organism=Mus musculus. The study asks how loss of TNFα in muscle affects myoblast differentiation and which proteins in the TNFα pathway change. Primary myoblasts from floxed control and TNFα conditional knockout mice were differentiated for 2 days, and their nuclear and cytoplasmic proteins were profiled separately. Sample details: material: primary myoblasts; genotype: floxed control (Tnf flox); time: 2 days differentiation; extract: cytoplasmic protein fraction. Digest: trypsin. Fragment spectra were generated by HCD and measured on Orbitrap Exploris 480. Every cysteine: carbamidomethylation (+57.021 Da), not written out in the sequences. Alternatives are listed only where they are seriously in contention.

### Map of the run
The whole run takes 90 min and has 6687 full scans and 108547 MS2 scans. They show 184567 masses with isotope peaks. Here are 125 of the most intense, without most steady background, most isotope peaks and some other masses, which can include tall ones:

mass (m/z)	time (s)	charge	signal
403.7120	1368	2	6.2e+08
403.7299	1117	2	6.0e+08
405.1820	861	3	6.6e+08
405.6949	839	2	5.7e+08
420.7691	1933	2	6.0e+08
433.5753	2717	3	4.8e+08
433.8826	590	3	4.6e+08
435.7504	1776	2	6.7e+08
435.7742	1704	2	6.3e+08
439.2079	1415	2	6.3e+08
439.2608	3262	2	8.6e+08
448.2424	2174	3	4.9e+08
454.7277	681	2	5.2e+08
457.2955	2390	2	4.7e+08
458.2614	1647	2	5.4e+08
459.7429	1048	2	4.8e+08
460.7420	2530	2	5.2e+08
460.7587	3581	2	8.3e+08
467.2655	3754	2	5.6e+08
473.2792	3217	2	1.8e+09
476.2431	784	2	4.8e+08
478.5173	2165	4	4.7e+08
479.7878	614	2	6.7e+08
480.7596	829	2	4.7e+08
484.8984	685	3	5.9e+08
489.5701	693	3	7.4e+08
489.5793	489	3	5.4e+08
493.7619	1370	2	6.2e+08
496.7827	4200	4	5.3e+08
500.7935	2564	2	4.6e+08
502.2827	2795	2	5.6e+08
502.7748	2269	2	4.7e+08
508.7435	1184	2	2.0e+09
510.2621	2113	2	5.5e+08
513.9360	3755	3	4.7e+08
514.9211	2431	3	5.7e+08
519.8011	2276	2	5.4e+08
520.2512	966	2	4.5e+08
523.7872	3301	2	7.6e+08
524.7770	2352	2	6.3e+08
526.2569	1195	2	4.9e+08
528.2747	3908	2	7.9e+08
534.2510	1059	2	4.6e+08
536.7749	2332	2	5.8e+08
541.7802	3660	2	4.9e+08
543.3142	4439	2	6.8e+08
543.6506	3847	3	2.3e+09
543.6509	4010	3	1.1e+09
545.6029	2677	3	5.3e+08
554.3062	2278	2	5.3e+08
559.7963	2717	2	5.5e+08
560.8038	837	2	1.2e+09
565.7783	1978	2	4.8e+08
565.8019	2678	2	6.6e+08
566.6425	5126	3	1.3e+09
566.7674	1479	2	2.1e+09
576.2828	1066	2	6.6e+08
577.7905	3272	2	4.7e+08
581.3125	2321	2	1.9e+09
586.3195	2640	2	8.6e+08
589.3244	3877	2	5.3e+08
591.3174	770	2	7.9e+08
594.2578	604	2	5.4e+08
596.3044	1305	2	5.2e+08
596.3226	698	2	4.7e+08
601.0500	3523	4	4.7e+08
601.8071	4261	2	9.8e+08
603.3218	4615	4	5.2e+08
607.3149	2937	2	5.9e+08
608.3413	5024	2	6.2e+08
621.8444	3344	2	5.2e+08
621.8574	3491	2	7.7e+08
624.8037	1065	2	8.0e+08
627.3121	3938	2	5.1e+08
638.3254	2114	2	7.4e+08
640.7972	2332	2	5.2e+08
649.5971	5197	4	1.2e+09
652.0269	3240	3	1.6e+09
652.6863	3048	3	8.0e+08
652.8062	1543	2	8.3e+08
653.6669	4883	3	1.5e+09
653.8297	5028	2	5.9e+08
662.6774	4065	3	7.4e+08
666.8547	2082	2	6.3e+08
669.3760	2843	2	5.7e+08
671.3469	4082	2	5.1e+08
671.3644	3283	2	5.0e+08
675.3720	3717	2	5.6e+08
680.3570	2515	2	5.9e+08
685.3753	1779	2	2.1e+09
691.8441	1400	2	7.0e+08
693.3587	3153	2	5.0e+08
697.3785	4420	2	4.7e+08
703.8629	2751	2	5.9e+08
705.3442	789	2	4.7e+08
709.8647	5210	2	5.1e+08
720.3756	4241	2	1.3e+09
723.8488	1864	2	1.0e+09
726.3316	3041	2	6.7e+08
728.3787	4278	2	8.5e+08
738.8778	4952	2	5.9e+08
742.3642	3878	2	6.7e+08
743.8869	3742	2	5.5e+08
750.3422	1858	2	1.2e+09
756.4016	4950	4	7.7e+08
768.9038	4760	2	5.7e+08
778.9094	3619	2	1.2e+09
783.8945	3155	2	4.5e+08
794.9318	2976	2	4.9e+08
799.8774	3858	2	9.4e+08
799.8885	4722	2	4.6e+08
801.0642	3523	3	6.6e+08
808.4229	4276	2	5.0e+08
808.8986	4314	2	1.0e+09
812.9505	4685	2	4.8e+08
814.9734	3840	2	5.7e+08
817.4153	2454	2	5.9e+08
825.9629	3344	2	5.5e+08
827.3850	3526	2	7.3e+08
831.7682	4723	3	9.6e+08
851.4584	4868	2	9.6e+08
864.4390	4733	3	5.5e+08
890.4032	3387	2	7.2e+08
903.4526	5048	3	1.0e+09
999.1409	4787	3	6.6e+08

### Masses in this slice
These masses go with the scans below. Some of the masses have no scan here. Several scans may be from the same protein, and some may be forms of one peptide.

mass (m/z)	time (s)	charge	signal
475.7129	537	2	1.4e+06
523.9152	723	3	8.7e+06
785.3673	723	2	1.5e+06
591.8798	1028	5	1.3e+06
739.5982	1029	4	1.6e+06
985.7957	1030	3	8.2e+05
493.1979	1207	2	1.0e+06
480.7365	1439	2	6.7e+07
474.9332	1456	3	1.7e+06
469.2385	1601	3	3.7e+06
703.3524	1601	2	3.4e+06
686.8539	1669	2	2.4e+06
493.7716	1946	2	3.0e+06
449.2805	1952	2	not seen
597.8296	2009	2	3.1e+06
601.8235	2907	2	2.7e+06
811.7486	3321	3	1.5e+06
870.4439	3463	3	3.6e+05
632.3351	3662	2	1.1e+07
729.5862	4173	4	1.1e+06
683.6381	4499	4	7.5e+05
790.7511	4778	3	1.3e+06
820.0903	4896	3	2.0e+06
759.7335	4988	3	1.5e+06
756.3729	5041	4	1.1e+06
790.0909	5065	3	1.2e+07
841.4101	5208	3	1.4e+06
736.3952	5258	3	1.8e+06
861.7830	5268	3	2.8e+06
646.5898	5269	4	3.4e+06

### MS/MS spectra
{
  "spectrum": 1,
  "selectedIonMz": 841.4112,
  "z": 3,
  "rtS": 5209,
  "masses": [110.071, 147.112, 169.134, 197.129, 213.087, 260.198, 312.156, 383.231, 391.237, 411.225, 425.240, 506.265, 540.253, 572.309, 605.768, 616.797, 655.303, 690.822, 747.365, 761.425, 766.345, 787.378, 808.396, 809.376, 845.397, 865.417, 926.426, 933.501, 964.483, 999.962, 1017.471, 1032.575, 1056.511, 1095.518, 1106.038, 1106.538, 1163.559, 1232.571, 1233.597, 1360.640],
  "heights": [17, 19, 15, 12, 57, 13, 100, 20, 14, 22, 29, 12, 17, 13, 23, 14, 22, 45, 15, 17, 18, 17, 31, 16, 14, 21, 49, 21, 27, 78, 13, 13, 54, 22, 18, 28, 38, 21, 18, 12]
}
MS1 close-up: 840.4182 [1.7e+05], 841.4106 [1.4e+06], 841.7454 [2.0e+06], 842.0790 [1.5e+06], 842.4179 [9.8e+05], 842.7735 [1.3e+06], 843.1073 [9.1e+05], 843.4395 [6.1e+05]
Potential peptides:
  VPDVLFYDNVQHMVVMEDMLK 0.99
Peak assignments:
ion	m/z
y1 +K	147.112
y2 +L	260.198
y3 +M	391.237
y4 +D	506.265
y6 +ME	766.345
y7 +V	865.417
y8 +V	964.483
y9 +M	1095.518
y10++ +H	616.797
y11 +Q	1360.640
y13++ +NV	787.378
y15++ +YD	926.426
y16++ +F	999.962
y17++ +L	1056.511
y18++ +V	1106.038
y19++ +D	1163.559
b2 +VP	197.129
b3 +D	312.156
b4 +V	411.225
a2	169.134
a4	383.231
internal PD	213.087
internal PDVL	425.240
internal PDVLF	572.309
imm(H)	110.071
y18++ isotope	1106.538

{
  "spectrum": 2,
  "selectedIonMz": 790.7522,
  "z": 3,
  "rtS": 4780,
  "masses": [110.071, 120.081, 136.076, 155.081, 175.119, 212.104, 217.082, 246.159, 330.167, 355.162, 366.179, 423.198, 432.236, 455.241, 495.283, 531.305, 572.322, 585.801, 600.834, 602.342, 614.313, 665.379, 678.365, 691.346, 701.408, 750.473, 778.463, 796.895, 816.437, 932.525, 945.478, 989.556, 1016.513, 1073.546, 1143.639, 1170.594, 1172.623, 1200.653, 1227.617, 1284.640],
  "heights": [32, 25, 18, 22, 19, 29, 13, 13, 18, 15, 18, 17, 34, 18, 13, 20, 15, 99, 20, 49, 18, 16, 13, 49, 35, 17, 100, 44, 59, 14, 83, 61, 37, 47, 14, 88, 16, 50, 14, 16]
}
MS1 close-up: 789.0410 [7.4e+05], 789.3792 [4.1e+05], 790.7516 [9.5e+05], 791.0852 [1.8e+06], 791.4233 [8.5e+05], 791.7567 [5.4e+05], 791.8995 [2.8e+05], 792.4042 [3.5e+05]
Potential peptides:
  GFIHPLLPGGPGGPGAEDVAVWAR 0.99
Peak assignments:
ion	m/z
y1 +R	175.119
y2 +A	246.159
y3 +W	432.236
y4 +V	531.305
y5 +A	602.342
y6 +V	701.408
y7 +D	816.437
y8 +E	945.478
y9 +A	1016.513
y10 +G	1073.546
y11 +P	1170.594
y11++	585.801
y12 +G	1227.617
y12++	614.313
y13 +G	1284.640
y14++ +P	691.346
y17++ +PGG	796.895
b4	455.241
b6 +PL	665.379
b7 +L	778.463
b9 +PG	932.525
b10 +G	989.556
b10++	495.283
b12 +PG	1143.639
b12++	572.322
b13 +G	1200.653
b13++	600.834
a7	750.473
internal PG	155.081
internal PGG	212.104
internal PGAE	355.162
internal PGGPG	366.179
internal PGGPGG	423.198
imm(H)	110.071
imm(F)	120.081

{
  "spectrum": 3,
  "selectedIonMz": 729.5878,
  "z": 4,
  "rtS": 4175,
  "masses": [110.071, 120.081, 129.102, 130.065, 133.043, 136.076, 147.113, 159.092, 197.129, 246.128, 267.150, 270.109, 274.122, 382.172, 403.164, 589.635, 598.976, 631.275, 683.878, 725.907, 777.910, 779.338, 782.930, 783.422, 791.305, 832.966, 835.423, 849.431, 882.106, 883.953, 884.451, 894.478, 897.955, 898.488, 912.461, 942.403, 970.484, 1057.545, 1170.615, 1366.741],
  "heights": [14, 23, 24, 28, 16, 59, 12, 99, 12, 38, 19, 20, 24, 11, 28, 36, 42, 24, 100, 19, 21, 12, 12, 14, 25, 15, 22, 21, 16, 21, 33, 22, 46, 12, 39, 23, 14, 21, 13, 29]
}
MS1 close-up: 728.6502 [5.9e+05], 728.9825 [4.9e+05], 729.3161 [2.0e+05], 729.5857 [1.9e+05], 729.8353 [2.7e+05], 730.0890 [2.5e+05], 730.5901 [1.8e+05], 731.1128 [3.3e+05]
Potential peptides:
  CIELDCWDGPDGMPVIYHGHTLTTK 0.99
Peak assignments:
ion	m/z
y1 +K	147.113
y8	894.478
y9 +Y	1057.545
y12 +PVI	1366.741
y12++	683.878
y14++ +GM	777.910
y15++ +D	835.423
y16++ +P	883.953
y16+++	589.635
y17++ +G	912.461
b2 +CI	274.122
b3 +E	403.164
b5 +LD	631.275
b6 +C	791.305
y1-H2O	129.102
a1	133.043
a2	246.128
internal PV	197.129
internal DGP	270.109
imm(H)	110.071
imm(Y)	136.076
imm(W)	159.092
y16++ isotope	884.451

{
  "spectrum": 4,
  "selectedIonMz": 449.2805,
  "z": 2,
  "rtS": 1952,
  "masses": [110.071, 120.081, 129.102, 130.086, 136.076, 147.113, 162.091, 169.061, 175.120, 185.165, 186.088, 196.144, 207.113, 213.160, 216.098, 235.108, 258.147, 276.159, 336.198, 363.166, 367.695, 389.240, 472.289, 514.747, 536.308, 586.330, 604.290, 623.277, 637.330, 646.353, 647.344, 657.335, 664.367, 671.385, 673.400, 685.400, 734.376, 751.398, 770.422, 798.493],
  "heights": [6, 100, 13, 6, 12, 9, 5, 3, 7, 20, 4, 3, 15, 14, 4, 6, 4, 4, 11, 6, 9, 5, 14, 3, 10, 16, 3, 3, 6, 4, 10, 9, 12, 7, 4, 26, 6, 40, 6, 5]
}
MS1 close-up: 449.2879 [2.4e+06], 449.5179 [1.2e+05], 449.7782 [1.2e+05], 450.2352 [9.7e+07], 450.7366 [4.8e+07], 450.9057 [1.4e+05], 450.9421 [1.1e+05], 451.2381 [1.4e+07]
Potential peptides:
  VLVNPSLR 0.99
Peak assignments:
ion	m/z
y1 +R	175.120
y4 +PSL	472.289
y5 +N	586.330
y6 +V	685.400
y7 +L	798.493
b2 +VL	213.160
a2	185.165

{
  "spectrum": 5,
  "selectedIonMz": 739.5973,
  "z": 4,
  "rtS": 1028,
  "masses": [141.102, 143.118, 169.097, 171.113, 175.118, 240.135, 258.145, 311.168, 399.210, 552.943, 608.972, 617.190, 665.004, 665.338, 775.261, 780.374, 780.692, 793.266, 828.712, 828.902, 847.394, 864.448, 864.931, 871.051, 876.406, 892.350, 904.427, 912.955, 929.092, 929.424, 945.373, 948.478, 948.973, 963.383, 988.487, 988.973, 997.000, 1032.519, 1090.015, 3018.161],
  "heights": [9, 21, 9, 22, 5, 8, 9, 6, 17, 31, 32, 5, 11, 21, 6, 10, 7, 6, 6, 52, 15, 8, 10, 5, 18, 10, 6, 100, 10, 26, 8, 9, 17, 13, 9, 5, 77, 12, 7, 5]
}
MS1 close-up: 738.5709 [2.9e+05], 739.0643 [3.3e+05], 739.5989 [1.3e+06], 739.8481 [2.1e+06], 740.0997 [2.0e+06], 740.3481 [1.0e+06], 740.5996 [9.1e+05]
Potential peptides:
  VASASGGSCDAPAPAPFNHRPGSHLDSHR 0.90
Peak assignments:
ion	m/z
y1 +R	175.118
y3 +SH	399.210
y14++	828.902
y14+++	552.943
y16++ +PA	912.955
y16+++	608.972
y17++ +A	948.478
y18++ +P	997.000
y18+++	665.004
y19++ +A	1032.519
y24+++	847.394
y25+++ +S	876.406
y27+++ +SA	929.092
b2 +VA	171.113
b3 +S	258.145
b10	892.350
b11 +A	963.383
y18-NH3++	988.487
b3-H2O	240.135
b4-H2O	311.168
b11-H2O	945.373
a2	143.118
internal AP-CO	141.102
internal AP	169.097
y18+++ isotope	665.338
y27+++ isotope	929.424
y17++ isotope	948.973

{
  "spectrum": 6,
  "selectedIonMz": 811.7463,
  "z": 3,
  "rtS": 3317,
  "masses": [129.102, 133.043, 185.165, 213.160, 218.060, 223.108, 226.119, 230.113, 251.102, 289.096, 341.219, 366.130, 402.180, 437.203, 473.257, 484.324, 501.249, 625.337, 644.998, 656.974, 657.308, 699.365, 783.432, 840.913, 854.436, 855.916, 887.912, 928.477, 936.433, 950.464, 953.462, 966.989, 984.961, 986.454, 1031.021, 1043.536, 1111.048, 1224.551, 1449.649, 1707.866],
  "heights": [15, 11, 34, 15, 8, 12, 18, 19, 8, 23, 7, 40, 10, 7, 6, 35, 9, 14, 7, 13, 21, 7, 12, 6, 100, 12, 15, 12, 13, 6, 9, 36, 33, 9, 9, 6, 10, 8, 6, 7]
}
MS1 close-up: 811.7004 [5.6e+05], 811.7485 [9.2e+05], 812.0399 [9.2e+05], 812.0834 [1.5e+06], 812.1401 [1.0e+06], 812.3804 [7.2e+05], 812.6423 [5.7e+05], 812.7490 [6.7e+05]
Potential peptides:
  LVCGAPQPPYAHVCQVGDPVLR 0.90
Peak assignments:
ion	m/z
y4	484.324
y9	1043.536
y15	1707.866
y15++	854.436
y17++ +PQ	966.989
y19++ +GA	1031.021
b2 +LV	213.160
b5 +CGA	501.249
a2	185.165
a5	473.257
internal CG	218.060
internal PQ	226.119
internal CQ	289.096
imm(C(cam))	133.043

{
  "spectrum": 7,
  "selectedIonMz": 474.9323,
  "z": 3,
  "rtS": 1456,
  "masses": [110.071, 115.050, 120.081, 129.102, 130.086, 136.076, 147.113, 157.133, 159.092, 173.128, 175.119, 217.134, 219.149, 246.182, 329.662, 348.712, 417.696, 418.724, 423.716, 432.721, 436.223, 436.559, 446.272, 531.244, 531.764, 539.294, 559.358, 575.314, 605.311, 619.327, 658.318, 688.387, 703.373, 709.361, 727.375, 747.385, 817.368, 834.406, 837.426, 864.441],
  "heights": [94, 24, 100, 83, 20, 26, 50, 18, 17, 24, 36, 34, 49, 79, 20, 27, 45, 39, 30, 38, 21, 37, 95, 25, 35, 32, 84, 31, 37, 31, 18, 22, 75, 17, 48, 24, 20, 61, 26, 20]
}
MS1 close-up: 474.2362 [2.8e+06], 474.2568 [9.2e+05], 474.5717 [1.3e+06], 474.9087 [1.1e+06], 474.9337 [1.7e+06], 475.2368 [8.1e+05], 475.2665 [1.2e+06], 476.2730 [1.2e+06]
Potential peptides:
  GRPLDTSHIASIR 0.90
Peak assignments:
ion	m/z
y1 +R	175.119
y4 +ASI	446.272
y5 +I	559.358
y6++ +H	348.712
b5	539.294
b7 +TS	727.375
b8 +H	864.441
b8++	432.721
b7-H2O	709.361
b8-H2O++	423.716
imm(H)	110.071

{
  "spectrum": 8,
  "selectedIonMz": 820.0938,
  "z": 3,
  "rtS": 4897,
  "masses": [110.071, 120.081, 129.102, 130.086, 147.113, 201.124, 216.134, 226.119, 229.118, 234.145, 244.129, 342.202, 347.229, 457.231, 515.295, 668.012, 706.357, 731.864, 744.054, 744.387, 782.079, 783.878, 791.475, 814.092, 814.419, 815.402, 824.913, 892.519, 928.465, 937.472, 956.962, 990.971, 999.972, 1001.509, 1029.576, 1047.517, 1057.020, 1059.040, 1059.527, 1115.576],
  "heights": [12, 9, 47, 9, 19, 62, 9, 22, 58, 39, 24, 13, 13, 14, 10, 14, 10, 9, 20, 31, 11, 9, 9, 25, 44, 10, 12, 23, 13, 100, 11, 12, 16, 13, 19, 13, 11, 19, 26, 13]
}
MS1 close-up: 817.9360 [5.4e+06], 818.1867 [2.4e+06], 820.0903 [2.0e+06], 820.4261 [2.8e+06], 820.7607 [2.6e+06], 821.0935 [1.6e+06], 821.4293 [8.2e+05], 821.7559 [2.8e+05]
Potential peptides:
  DILDKPQSVCCLHTMLSLLSK 0.99
Peak assignments:
ion	m/z
y1 +K	147.113
y2 +S	234.145
y3 +L	347.229
y7	791.475
y8 +T	892.519
y9 +H	1029.576
y9++	515.295
y12++ +CCL	731.864
y14++ +SV	824.913
y16++ +PQ	937.472
y17++ +K	1001.509
y18++ +D	1059.040
y18+++	706.357
y19++ +L	1115.576
y19+++	744.054
b2 +DI	229.118
b3 +L	342.202
b4 +D	457.231
b13++	783.878
b17++	999.972
y1-H2O	129.102
y1-NH3	130.086
y2-H2O	216.134
y16-H2O++	928.465
b17-H2O++	990.971
b18-H2O++	1047.517
a2	201.124
precursor-H2O+++	814.092
precursor-NH3+++	814.419
internal PQ	226.119
internal DK	244.129
imm(H)	110.071
y19+++ isotope	744.387

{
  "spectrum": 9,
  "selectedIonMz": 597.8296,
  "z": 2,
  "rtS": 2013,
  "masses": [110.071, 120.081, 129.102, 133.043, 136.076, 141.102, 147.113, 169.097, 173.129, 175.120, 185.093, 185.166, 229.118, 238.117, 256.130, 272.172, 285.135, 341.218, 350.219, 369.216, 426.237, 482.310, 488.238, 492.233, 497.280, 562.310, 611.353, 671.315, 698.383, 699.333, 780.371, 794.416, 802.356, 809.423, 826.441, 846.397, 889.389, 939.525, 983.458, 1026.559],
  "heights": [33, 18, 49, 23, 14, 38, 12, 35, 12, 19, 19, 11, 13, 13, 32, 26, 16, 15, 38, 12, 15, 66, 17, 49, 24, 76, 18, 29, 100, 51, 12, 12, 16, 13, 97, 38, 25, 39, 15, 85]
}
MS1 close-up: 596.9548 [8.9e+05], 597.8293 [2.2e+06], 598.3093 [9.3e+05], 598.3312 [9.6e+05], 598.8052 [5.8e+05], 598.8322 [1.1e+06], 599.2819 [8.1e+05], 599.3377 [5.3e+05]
Potential peptides:
  APSLQSEPLPR 0.99
Peak assignments:
ion	m/z
y1 +R	175.120
y2 +P	272.172
y4 +PL	482.310
y5 +E	611.353
y6 +S	698.383
y7 +Q	826.441
y8 +L	939.525
y9 +S	1026.559
y10++ +P	562.310
b2 +AP	169.097
b3 +S	256.130
b4 +L	369.216
y7-NH3	809.423
b3-H2O	238.117
a2	141.102
a4	341.218
internal PS	185.093
internal PSLQ	426.237
Probable second peptide in the scan: VLHFPNPEDK/2 at m/z 598.31, with y1 147.113, b3 350.219, y4 488.238, y6 699.333, y7 846.397, y8 983.458

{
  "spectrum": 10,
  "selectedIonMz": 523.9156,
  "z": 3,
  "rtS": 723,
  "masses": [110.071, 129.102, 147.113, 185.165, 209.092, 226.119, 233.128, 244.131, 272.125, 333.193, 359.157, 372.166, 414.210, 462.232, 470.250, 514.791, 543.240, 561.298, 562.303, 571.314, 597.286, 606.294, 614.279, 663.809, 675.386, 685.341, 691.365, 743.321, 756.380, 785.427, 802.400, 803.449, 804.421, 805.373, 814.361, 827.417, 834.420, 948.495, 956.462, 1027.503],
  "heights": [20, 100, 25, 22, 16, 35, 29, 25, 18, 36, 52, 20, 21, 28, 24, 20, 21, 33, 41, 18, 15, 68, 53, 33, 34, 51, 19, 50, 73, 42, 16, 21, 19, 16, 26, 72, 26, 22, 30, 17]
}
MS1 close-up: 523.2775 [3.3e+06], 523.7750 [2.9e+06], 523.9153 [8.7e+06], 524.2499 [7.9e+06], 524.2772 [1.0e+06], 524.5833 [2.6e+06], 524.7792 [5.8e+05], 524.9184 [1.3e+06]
Potential peptides:
  DKDPSAEAANTHWK 0.99
Peak assignments:
ion	m/z
y1 +K	147.113
y2 +W	333.193
y3 +H	470.250
y5 +NT	685.341
y6 +A	756.380
y7 +A	827.417
y7++	414.210
y8 +E	956.462
y9 +A	1027.503
y11++ +PS	606.294
y12++ +D	663.809
b2 +DK	244.131
b3 +D	359.157
b5 +PS	543.240
b5++	272.125
b6 +A	614.279
b7 +E	743.321
b7++	372.166
b8 +A	814.361
y1-H2O	129.102
y11-H2O++	597.286
b2-H2O	226.119
imm(H)	110.071

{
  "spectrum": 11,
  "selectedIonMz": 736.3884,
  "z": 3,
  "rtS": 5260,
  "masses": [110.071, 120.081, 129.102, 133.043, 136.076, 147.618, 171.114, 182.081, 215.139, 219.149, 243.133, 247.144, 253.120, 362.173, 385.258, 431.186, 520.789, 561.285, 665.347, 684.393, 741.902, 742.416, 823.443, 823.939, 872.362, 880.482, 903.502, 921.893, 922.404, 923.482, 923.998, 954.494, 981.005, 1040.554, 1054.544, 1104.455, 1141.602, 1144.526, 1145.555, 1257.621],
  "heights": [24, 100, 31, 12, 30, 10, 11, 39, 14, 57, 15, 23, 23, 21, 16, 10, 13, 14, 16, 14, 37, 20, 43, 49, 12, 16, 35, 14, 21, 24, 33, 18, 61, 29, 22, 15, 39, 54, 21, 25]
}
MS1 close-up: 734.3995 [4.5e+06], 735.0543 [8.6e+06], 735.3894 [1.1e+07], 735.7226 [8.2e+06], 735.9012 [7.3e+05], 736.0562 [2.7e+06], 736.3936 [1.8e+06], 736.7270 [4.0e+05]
Potential peptides:
  VFDSLYDLITHYQQVPLR 0.99
Peak assignments:
ion	m/z
y3 +PLR	385.258
y7	903.502
y8 +H	1040.554
y8++	520.789
y9 +T	1141.602
y11++ +LI	684.393
y12++ +D	741.902
y13++ +Y	823.443
y15++ +SL	923.482
y16++ +D	981.005
y17++ +F	1054.544
b2 +VF	247.144
b3 +D	362.173
b4-H2O	431.186
a2	219.149
internal IT	215.139
imm(H)	110.071
imm(F)	120.081
imm(Y)	136.076
y13++ isotope	823.939

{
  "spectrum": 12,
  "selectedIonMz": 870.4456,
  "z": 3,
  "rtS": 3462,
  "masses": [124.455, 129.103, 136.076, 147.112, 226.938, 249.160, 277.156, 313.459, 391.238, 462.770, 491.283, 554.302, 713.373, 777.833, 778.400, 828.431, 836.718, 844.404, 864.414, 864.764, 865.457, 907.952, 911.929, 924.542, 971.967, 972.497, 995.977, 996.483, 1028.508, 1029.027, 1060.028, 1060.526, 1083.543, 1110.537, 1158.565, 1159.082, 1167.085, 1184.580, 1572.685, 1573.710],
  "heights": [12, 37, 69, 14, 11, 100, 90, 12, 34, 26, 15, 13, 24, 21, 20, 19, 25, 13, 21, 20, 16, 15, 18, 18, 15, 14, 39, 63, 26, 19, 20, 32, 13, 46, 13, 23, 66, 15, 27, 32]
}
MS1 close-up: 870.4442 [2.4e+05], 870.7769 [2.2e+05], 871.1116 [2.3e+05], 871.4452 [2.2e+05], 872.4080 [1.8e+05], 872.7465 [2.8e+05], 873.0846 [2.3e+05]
Potential peptides:
  YLLTKPAHIGSEDTGACQLYMLK 0.99
Peak assignments:
ion	m/z
y1 +K	147.112
y3 +ML	391.238
y4 +Y	554.302
y9	1083.543
y10 +T	1184.580
y14	1572.685
y16++ +HI	911.929
y18++ +PA	995.977
y19++ +K	1060.028
y20++ +T	1110.537
y21++ +L	1167.085
b2 +YL	277.156
b4 +LT	491.283
b8	924.542
b8++	462.770
b13++	713.373
b17++	907.952
b18++ +Q	971.967
b19++ +L	1028.508
y1-H2O	129.103
y21-NH3++	1158.565
a2	249.160
precursor-NH3+++	864.764
imm(Y)	136.076
y18++ isotope	996.483
y19++ isotope	1060.526

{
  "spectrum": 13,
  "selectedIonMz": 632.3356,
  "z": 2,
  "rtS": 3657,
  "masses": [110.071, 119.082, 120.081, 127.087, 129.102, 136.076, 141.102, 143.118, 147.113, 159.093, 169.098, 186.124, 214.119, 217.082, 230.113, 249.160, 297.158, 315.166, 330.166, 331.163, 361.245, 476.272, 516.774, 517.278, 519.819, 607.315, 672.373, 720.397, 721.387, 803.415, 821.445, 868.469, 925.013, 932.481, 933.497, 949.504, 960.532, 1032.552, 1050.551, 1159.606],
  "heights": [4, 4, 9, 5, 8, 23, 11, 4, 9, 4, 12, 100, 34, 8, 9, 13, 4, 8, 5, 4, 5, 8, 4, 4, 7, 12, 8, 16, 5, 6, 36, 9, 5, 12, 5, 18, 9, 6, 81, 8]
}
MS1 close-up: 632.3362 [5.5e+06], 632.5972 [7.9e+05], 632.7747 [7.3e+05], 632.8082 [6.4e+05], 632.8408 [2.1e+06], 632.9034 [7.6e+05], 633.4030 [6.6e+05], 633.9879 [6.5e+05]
Potential peptides:
  NVTQTLMDTLK 0.99
Peak assignments:
ion	m/z
y1 +K	147.113
y3 +TL	361.245
y4 +D	476.272
y5 +M	607.315
y6 +L	720.397
y7 +T	821.445
y8 +Q	949.504
y9 +T	1050.551
b2 +NV	214.119
b3 +T	315.166
y1-H2O	129.102
y8-NH3	932.481
y9-H2O++	516.774
b3-H2O	297.158
a2	186.124
internal DT	217.082
internal TQ	230.113
internal DTL	330.166
internal TQT	331.163
y9-H2O++ isotope	517.278

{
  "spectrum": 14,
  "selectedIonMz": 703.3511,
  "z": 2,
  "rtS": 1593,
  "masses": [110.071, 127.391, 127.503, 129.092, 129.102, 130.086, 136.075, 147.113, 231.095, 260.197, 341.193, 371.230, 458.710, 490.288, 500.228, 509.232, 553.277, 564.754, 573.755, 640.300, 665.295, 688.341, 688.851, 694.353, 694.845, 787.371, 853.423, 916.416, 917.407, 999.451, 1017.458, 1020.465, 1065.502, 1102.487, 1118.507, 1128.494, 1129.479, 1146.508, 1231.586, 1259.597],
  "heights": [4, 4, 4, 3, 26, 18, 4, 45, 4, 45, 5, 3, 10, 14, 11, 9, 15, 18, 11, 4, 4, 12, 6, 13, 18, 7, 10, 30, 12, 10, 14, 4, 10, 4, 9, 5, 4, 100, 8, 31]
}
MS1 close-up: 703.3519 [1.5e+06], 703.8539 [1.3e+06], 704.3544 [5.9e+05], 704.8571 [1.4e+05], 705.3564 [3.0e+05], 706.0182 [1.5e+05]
Potential peptides:
  SPRPDSFETEIK 0.99
Peak assignments:
ion	m/z
y1 +K	147.113
y2 +I	260.197
y4 +TE	490.288
y7 +SFE	853.423
y9 +PD	1065.502
b3 +SPR	341.193
b5 +PD	553.277
b6 +S	640.300
b7 +F	787.371
b8 +E	916.416
b8++	458.710
b9 +T	1017.458
b9++	509.232
b10 +E	1146.508
b10++	573.755
b11 +I	1259.597
y1-H2O	129.102
y1-NH3	130.086
y3-H2O	371.230
b9-H2O	999.451
b9-H2O++	500.228
b10-H2O	1128.494
b10-NH3	1129.479
b10-H2O++	564.754
a10	1118.507
a11	1231.586
precursor-H2O++	694.353
precursor-NH3++	694.845
internal ET	231.095

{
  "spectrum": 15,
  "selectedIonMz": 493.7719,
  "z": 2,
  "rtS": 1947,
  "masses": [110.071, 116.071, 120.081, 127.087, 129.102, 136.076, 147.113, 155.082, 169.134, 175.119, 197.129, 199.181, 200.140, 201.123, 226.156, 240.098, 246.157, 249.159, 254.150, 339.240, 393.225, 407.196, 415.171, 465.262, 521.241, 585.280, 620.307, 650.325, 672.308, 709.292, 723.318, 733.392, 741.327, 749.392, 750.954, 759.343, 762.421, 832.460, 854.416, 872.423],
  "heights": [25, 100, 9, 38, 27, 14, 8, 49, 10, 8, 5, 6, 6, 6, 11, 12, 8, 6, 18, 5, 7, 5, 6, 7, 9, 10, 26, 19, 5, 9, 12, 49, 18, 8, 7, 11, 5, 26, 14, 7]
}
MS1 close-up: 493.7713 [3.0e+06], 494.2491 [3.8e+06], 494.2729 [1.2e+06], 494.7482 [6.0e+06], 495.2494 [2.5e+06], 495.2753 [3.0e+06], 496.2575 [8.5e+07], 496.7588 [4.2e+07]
Potential peptides:
  GPVLVNMEK 0.99
Peak assignments:
ion	m/z
y1 +K	147.113
y3 +ME	407.196
y4 +N	521.241
y5 +V	620.307
y6 +L	733.392
y7 +V	832.460
y8++ +P	465.262
b2 +GP	155.082
b3 +V	254.150
y1-H2O	129.102
a2	127.087
a3	226.156

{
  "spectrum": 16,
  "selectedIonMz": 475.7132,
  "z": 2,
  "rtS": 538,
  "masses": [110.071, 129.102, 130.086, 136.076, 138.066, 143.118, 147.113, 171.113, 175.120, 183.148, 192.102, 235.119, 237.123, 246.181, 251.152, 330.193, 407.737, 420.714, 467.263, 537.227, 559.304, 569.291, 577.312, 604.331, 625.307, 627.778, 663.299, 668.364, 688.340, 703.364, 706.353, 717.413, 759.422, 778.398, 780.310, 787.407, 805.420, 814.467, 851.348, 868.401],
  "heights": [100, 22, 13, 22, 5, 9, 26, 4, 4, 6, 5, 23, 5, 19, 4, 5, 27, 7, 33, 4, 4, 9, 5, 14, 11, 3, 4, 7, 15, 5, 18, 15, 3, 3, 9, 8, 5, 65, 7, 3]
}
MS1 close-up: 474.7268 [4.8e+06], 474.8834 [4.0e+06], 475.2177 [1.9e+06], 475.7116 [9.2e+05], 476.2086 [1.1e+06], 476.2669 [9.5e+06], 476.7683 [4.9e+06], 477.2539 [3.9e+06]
Potential peptides:
  VANEAMCR 0.75
Peak assignments:
ion	m/z
y1 +R	175.120
y4 +AMC	537.227
y6 +NE	780.310
y7 +A	851.348
b2 +VA	171.113
a2	143.118

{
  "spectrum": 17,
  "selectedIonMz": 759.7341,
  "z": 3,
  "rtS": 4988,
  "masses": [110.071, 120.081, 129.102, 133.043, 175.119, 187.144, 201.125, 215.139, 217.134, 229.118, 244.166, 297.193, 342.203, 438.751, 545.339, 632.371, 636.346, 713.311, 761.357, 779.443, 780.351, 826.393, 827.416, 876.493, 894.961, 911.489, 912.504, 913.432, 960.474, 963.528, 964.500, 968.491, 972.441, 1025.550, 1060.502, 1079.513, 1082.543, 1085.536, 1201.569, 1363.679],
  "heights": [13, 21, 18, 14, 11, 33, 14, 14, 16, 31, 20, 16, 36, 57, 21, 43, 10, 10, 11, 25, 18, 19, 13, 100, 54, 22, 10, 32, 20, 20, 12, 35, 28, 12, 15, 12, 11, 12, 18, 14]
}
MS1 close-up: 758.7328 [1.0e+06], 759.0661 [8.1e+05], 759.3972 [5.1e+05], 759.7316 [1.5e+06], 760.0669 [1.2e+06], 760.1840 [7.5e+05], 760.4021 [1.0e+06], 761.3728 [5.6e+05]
Potential peptides:
  IDIFPAKEN[Deamidated]GDLSPFSGISLR 0.95
Peak assignments:
ion	m/z
y1 +R	175.119
y5	545.339
y6 +S	632.371
y7 +F	779.443
y8 +P	876.493
y8++	438.751
y9 +S	963.528
y13	1363.679
y17++	894.961
y18++ +F	968.491
y20++ +DI	1082.543
b2 +ID	229.118
b3 +I	342.203
b11	1201.569
a2	201.125
internal PAK	297.193
imm(F)	120.081

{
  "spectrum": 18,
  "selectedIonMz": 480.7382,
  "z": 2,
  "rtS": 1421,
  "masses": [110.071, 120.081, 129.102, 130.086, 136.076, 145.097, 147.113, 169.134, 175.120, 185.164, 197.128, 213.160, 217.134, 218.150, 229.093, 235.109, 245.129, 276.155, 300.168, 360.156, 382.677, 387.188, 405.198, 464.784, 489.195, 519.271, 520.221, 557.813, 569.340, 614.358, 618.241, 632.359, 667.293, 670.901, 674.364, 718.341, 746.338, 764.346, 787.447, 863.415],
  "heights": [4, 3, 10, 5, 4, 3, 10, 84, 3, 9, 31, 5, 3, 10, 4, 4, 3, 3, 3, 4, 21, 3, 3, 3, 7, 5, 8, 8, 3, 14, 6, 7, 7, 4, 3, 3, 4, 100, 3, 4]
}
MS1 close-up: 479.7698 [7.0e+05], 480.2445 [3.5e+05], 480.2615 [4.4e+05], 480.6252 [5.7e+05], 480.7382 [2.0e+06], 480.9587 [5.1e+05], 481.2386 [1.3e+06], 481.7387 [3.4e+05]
Potential peptides:
  PVPFDEEK 0.99
Peak assignments:
ion	m/z
y1 +K	147.113
y2 +E	276.155
y3 +E	405.198
y4 +D	520.221
y5 +F	667.293
y6 +P	764.346
y6++	382.677
y7 +V	863.415
b2 +PV	197.128
y1-H2O	129.102
y1-NH3	130.086
y3-H2O	387.188
y6-H2O	746.338
a2	169.134
internal PF-CO	217.134
internal PF	245.129
internal PFD	360.156
internal PFDE	489.195
internal PFDEE	618.241
imm(F)	120.081

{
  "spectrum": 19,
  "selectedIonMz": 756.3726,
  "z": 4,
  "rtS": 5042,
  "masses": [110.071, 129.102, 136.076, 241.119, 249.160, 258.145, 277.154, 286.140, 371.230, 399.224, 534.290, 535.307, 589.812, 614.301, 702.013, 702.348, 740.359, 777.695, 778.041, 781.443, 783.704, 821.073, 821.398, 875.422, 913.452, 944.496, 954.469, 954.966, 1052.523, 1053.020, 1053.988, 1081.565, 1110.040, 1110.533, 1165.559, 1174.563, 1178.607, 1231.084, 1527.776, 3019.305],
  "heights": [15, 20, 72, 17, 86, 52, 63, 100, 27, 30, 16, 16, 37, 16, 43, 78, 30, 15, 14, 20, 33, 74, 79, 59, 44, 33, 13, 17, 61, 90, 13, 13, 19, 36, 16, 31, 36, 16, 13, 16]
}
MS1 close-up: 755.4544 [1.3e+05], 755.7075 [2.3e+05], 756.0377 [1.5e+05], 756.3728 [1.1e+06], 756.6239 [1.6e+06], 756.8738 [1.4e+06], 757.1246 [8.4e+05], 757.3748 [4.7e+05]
Potential peptides:
  N[Deamidated]GILYLEDPVNHEWYPHYFVLTSSK 0.90
Peak assignments:
ion	m/z
y5	535.307
y7 +FV	781.443
y8 +Y	944.496
y9 +H	1081.565
y10 +P	1178.607
y10++	589.812
y12 +WY	1527.776
y15++ +NHE	954.469
y17++ +PV	1052.523
y17+++	702.013
y18++ +D	1110.040
y18+++	740.359
y19++ +E	1174.563
y20++ +L	1231.084
y20+++	821.073
y21+++ +Y	875.422
b3 +N[Deamidated]GI	286.140
b4 +L	399.224
y1-H2O	129.102
y19-H2O++	1165.559
a3	258.145
a4	371.230
internal LY-CO	249.160
internal LY	277.154
imm(H)	110.071
imm(Y)	136.076
y17+++ isotope	702.348
y15++ isotope	954.966
y17++ isotope	1053.020
y18++ isotope	1110.533

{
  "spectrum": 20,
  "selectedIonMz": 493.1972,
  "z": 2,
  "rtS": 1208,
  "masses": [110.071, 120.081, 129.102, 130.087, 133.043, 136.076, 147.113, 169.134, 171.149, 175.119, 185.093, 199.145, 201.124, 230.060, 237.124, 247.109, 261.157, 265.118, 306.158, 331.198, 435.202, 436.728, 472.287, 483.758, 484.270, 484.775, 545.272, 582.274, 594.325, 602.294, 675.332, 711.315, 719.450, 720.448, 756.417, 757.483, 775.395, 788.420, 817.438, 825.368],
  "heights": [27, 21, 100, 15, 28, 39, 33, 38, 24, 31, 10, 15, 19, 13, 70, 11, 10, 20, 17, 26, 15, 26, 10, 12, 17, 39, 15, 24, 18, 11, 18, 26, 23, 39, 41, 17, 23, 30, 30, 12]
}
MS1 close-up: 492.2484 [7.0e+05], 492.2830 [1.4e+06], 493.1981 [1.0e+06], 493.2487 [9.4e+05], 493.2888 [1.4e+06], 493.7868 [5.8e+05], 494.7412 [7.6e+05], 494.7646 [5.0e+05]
Potential peptides:
  CNEFEMR 0.99
Peak assignments:
ion	m/z
y1 +R	175.119
y2 +M	306.158
y3 +E	435.202
y4 +F	582.274
y5 +E	711.315
y6 +N	825.368
a1	133.043
imm(F)	120.081

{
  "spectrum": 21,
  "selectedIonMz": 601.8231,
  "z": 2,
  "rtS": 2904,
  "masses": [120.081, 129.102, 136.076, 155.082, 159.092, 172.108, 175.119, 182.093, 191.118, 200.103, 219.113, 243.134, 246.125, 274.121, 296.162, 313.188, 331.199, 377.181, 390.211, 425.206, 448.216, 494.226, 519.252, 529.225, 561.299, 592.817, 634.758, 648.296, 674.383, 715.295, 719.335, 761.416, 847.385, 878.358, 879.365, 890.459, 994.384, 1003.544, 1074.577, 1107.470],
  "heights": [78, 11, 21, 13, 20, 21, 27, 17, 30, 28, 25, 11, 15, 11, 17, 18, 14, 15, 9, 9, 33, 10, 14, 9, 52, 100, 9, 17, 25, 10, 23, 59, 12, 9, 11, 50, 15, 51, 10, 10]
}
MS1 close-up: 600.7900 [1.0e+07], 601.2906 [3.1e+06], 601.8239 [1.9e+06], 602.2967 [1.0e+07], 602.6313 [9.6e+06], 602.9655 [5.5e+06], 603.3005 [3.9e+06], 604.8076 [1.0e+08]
Potential peptides:
  QALESILASDR 0.99
Peak assignments:
ion	m/z
y1 +R	175.119
y3 +SD	377.181
y4 +A	448.216
y5 +L	561.299
y6 +I	674.383
y7 +S	761.416
y8 +E	890.459
y9 +L	1003.544
y10 +A	1074.577
b2 +QA	200.103
b3 +L	313.188
b2-H2O	182.093
b3-NH3	296.162
b4-NH3	425.206
a2	172.108
precursor-H2O++	592.817
internal LE	243.134

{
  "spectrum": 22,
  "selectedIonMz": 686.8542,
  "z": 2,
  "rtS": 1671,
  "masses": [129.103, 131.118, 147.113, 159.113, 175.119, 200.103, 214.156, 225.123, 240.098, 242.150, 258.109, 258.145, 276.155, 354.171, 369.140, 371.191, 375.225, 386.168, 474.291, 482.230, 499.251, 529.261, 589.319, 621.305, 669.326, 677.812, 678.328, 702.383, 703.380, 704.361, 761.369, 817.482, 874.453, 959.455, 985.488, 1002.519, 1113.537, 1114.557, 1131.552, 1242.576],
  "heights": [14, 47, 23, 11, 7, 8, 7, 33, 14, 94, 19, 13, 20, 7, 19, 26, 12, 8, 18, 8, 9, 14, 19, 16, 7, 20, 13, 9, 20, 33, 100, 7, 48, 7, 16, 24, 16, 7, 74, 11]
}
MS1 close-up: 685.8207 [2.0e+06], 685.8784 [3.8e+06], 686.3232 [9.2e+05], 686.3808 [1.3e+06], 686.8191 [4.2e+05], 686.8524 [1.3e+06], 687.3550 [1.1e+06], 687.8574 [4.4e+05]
Potential peptides:
  LQEQLGN[Deamidated]DVVEK 0.98
Peak assignments:
ion	m/z
y1 +K	147.113
y2 +E	276.155
y3 +V	375.225
y4 +V	474.291
y5 +D	589.319
y7 +GN[Deamidated]	761.369
y8 +L	874.453
y9 +Q	1002.519
y10 +E	1131.552
b2 +LQ	242.150
b3 +E	371.191
b4 +Q	499.251
y1-H2O	129.103
y2-H2O	258.145
y9-NH3	985.488
y10-H2O	1113.537
y11-NH3	1242.576
y11-H2O++	621.305
b2-NH3	225.123
b3-NH3	354.171
b4-NH3	482.230
a2	214.156
internal QE-H2O	240.098
internal QE	258.109
internal QEQ	386.168

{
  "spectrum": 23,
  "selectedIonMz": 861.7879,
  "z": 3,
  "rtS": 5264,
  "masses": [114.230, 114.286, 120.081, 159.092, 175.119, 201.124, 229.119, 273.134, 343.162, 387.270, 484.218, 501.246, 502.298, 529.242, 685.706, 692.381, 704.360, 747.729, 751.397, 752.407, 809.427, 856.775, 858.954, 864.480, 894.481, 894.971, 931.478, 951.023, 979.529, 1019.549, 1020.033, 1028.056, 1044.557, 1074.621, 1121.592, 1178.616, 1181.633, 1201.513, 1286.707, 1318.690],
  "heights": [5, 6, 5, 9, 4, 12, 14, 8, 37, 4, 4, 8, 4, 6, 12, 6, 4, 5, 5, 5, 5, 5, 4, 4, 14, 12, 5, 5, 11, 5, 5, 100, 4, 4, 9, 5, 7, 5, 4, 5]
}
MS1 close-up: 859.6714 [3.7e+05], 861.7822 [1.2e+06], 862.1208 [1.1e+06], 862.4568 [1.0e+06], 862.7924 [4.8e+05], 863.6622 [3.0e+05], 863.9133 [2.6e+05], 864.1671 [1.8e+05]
Potential peptides:
  DLNWPGLAVDLAHHLQVSDDVIR 0.99
Peak assignments:
ion	m/z
y1 +R	175.119
y3 +VI	387.270
y4 +D	502.298
y6 +SD	704.360
y8 +QV	931.478
y10 +HL	1181.633
y11 +H	1318.690
y14++ +DLA	809.427
y15++ +V	858.954
y16++ +A	894.481
y17++ +L	951.023
y18++ +G	979.529
y19++ +P	1028.056
y20+++ +W	747.729
b2 +DL	229.119
b3 +N	343.162
b4 +W	529.242
y19-NH3++	1019.549
a2	201.124
a4	501.246
imm(W)	159.092

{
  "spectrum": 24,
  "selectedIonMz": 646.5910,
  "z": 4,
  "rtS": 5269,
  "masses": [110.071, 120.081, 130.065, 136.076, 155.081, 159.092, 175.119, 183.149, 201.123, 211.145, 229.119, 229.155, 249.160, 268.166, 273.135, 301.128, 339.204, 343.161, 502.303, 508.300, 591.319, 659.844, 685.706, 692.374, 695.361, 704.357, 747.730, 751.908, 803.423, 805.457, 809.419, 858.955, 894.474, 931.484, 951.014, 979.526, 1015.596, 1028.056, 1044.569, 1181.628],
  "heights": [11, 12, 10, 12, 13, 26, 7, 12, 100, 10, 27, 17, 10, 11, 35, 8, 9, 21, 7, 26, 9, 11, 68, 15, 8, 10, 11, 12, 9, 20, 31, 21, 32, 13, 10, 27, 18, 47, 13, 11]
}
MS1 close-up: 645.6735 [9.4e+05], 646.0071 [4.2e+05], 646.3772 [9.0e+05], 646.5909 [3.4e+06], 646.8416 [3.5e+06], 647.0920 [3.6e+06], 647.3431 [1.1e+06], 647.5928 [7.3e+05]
The same neutral mass as scan 23, in a different charge state and at about the same time. Recurring here: scan 23's y10, y14++, y15++, y16++, y17++, y18++, y19++ and y20+++.
Potential peptides:
  DLNWPGLAVDLAHHLQVSDDVIR 0.99
Peak assignments:
ion	m/z
y1 +R	175.119
y4 +DVI	502.303
y6 +SD	704.357
y7 +V	803.423
y8 +Q	931.484
y9 +L	1044.569
y10 +H	1181.628
y10++	591.319
y11++ +H	659.844
y12++ +A	695.361
y13++ +L	751.908
y14++ +D	809.419
y15++ +V	858.955
y16++ +A	894.474
y17++ +L	951.014
y18++ +G	979.526
y19++ +P	1028.056
y19+++	685.706
y20+++ +W	747.730
b2 +DL	229.119
b3 +N	343.161
a2	201.123
internal PG	155.081
internal PGL	268.166
internal NW-CO	273.135
internal NW	301.128
internal PGLA	339.204
imm(H)	110.071
imm(W)	159.092

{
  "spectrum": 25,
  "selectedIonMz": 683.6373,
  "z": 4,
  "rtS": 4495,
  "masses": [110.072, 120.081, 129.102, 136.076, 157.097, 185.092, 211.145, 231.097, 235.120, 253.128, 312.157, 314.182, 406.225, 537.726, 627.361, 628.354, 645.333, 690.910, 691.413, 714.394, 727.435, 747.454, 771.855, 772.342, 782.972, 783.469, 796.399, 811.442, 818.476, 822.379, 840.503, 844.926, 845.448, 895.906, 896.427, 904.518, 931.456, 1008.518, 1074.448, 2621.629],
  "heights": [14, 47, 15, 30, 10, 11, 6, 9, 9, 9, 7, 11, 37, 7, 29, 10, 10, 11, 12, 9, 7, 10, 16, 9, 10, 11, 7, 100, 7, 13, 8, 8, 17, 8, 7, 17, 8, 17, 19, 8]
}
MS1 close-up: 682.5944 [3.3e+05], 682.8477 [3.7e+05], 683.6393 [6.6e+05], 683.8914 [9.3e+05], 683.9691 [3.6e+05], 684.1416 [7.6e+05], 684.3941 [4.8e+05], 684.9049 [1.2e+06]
Potential peptides:
  KVLGDTLLTKPVDIAADGLPSPNQLR 0.90
Peak assignments:
ion	m/z
y5	627.361
y5++	314.182
y6 +S	714.394
y7 +P	811.442
y7++	406.225
b7	727.435
b13++	690.910
b14++ +I	747.454
b15++ +A	782.972
b18++ +ADG	904.518
b2-NH3	211.145
internal PS-CO	157.097
internal PS	185.092
internal PVD	312.157
b13++ isotope	691.413
b15++ isotope	783.469

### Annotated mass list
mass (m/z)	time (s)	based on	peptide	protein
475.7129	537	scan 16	VANEAMCR (uncertain)	Oplah, if the peptide is right
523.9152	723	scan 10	DKDPSAEAANTHWK	Rab3gap2
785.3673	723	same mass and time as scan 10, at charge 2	DKDPSAEAANTHWK	Rab3gap2
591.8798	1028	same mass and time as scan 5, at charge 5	VASASGGSCDAPAPAPFNHRPGSHLDSHR	a variant or close relative of Dbn1
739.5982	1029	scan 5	VASASGGSCDAPAPAPFNHRPGSHLDSHR	a variant or close relative of Dbn1
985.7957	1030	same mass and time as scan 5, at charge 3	VASASGGSCDAPAPAPFNHRPGSHLDSHR	a variant or close relative of Dbn1
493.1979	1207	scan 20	CNEFEMR	Plcg1
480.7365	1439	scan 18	PVPFDEEK	Plcg1
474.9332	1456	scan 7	GRPLDTSHIASIR	Oplah
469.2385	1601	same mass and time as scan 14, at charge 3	SPRPDSFETEIK	Rab3gap2
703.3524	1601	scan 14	SPRPDSFETEIK	Rab3gap2
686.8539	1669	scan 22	LQEQLGN[Deamidated]DVVEK	Pmm2
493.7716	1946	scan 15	GPVLVNMEK	Vwa8
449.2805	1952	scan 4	VLVNPSLR	Pdf
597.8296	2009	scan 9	APSLQSEPLPR	Rab3gap2
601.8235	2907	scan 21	QALESILASDR	Rab3gap2
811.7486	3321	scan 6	LVCGAPQPPYAHVCQVGDPVLR	Pdf
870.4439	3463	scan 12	YLLTKPAHIGSEDTGACQLYMLK	Vwa8
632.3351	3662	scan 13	NVTQTLMDTLK	Rab3gap2
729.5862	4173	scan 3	CIELDCWDGPDGMPVIYHGHTLTTK	Plcg1
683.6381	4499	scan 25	KVLGDTLLTKPVDIAADGLPSPNQLR	Plcg1
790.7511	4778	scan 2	GFIHPLLPGGPGGPGAEDVAVWAR	Megf8
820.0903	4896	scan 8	DILDKPQSVCCLHTMLSLLSK	Rab3gap2
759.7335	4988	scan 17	IDIFPAKEN[Deamidated]GDLSPFSGISLR	Plcg1
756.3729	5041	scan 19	N[Deamidated]GILYLEDPVNHEWYPHYFVLTSSK	Plcg1
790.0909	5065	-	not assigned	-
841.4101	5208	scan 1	VPDVLFYDNVQHMVVMEDMLK	Vwa8
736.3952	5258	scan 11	VFDSLYDLITHYQQVPLR	Plcg1
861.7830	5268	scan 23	DLNWPGLAVDLAHHLQVSDDVIR	Rab3gap2
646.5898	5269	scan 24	DLNWPGLAVDLAHHLQVSDDVIR	Rab3gap2

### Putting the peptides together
- Scans 1, 12 and 15: 3 peptides of von Willebrand factor A domain-containing protein 8 (Vwa8, Q8CC88). These scans cover residues 748-768, 1075-1083 and 1290-1312 of its 1905 residues.
- Scans 3, 11, 17, 18, 19, 20 and 25: 7 peptides of 1-phosphatidylinositol 4,5-bisphosphate phosphodiesterase gamma-1 (Plcg1, Q62077). These scans cover residues 363-387, 431-456, 492-516, 628-652, 962-969 and 1209-1229 of its 1302 residues.
- Scans 4 and 6: 2 peptides of Peptide deformylase, mitochondrial (Pdf, S4R2K0). These scans cover residues 43-64 and 140-147 of its 231 residues.
- Scans 8, 9, 10, 13, 14, 21, 23 and 24: 7 peptides of Rab3 GTPase-activating protein non-catalytic subunit (Rab3gap2, Q8BMG7). These scans cover residues 566-577, 591-601, 609-619, 781-801, 912-922 and 1210-1246 of its 1366 residues.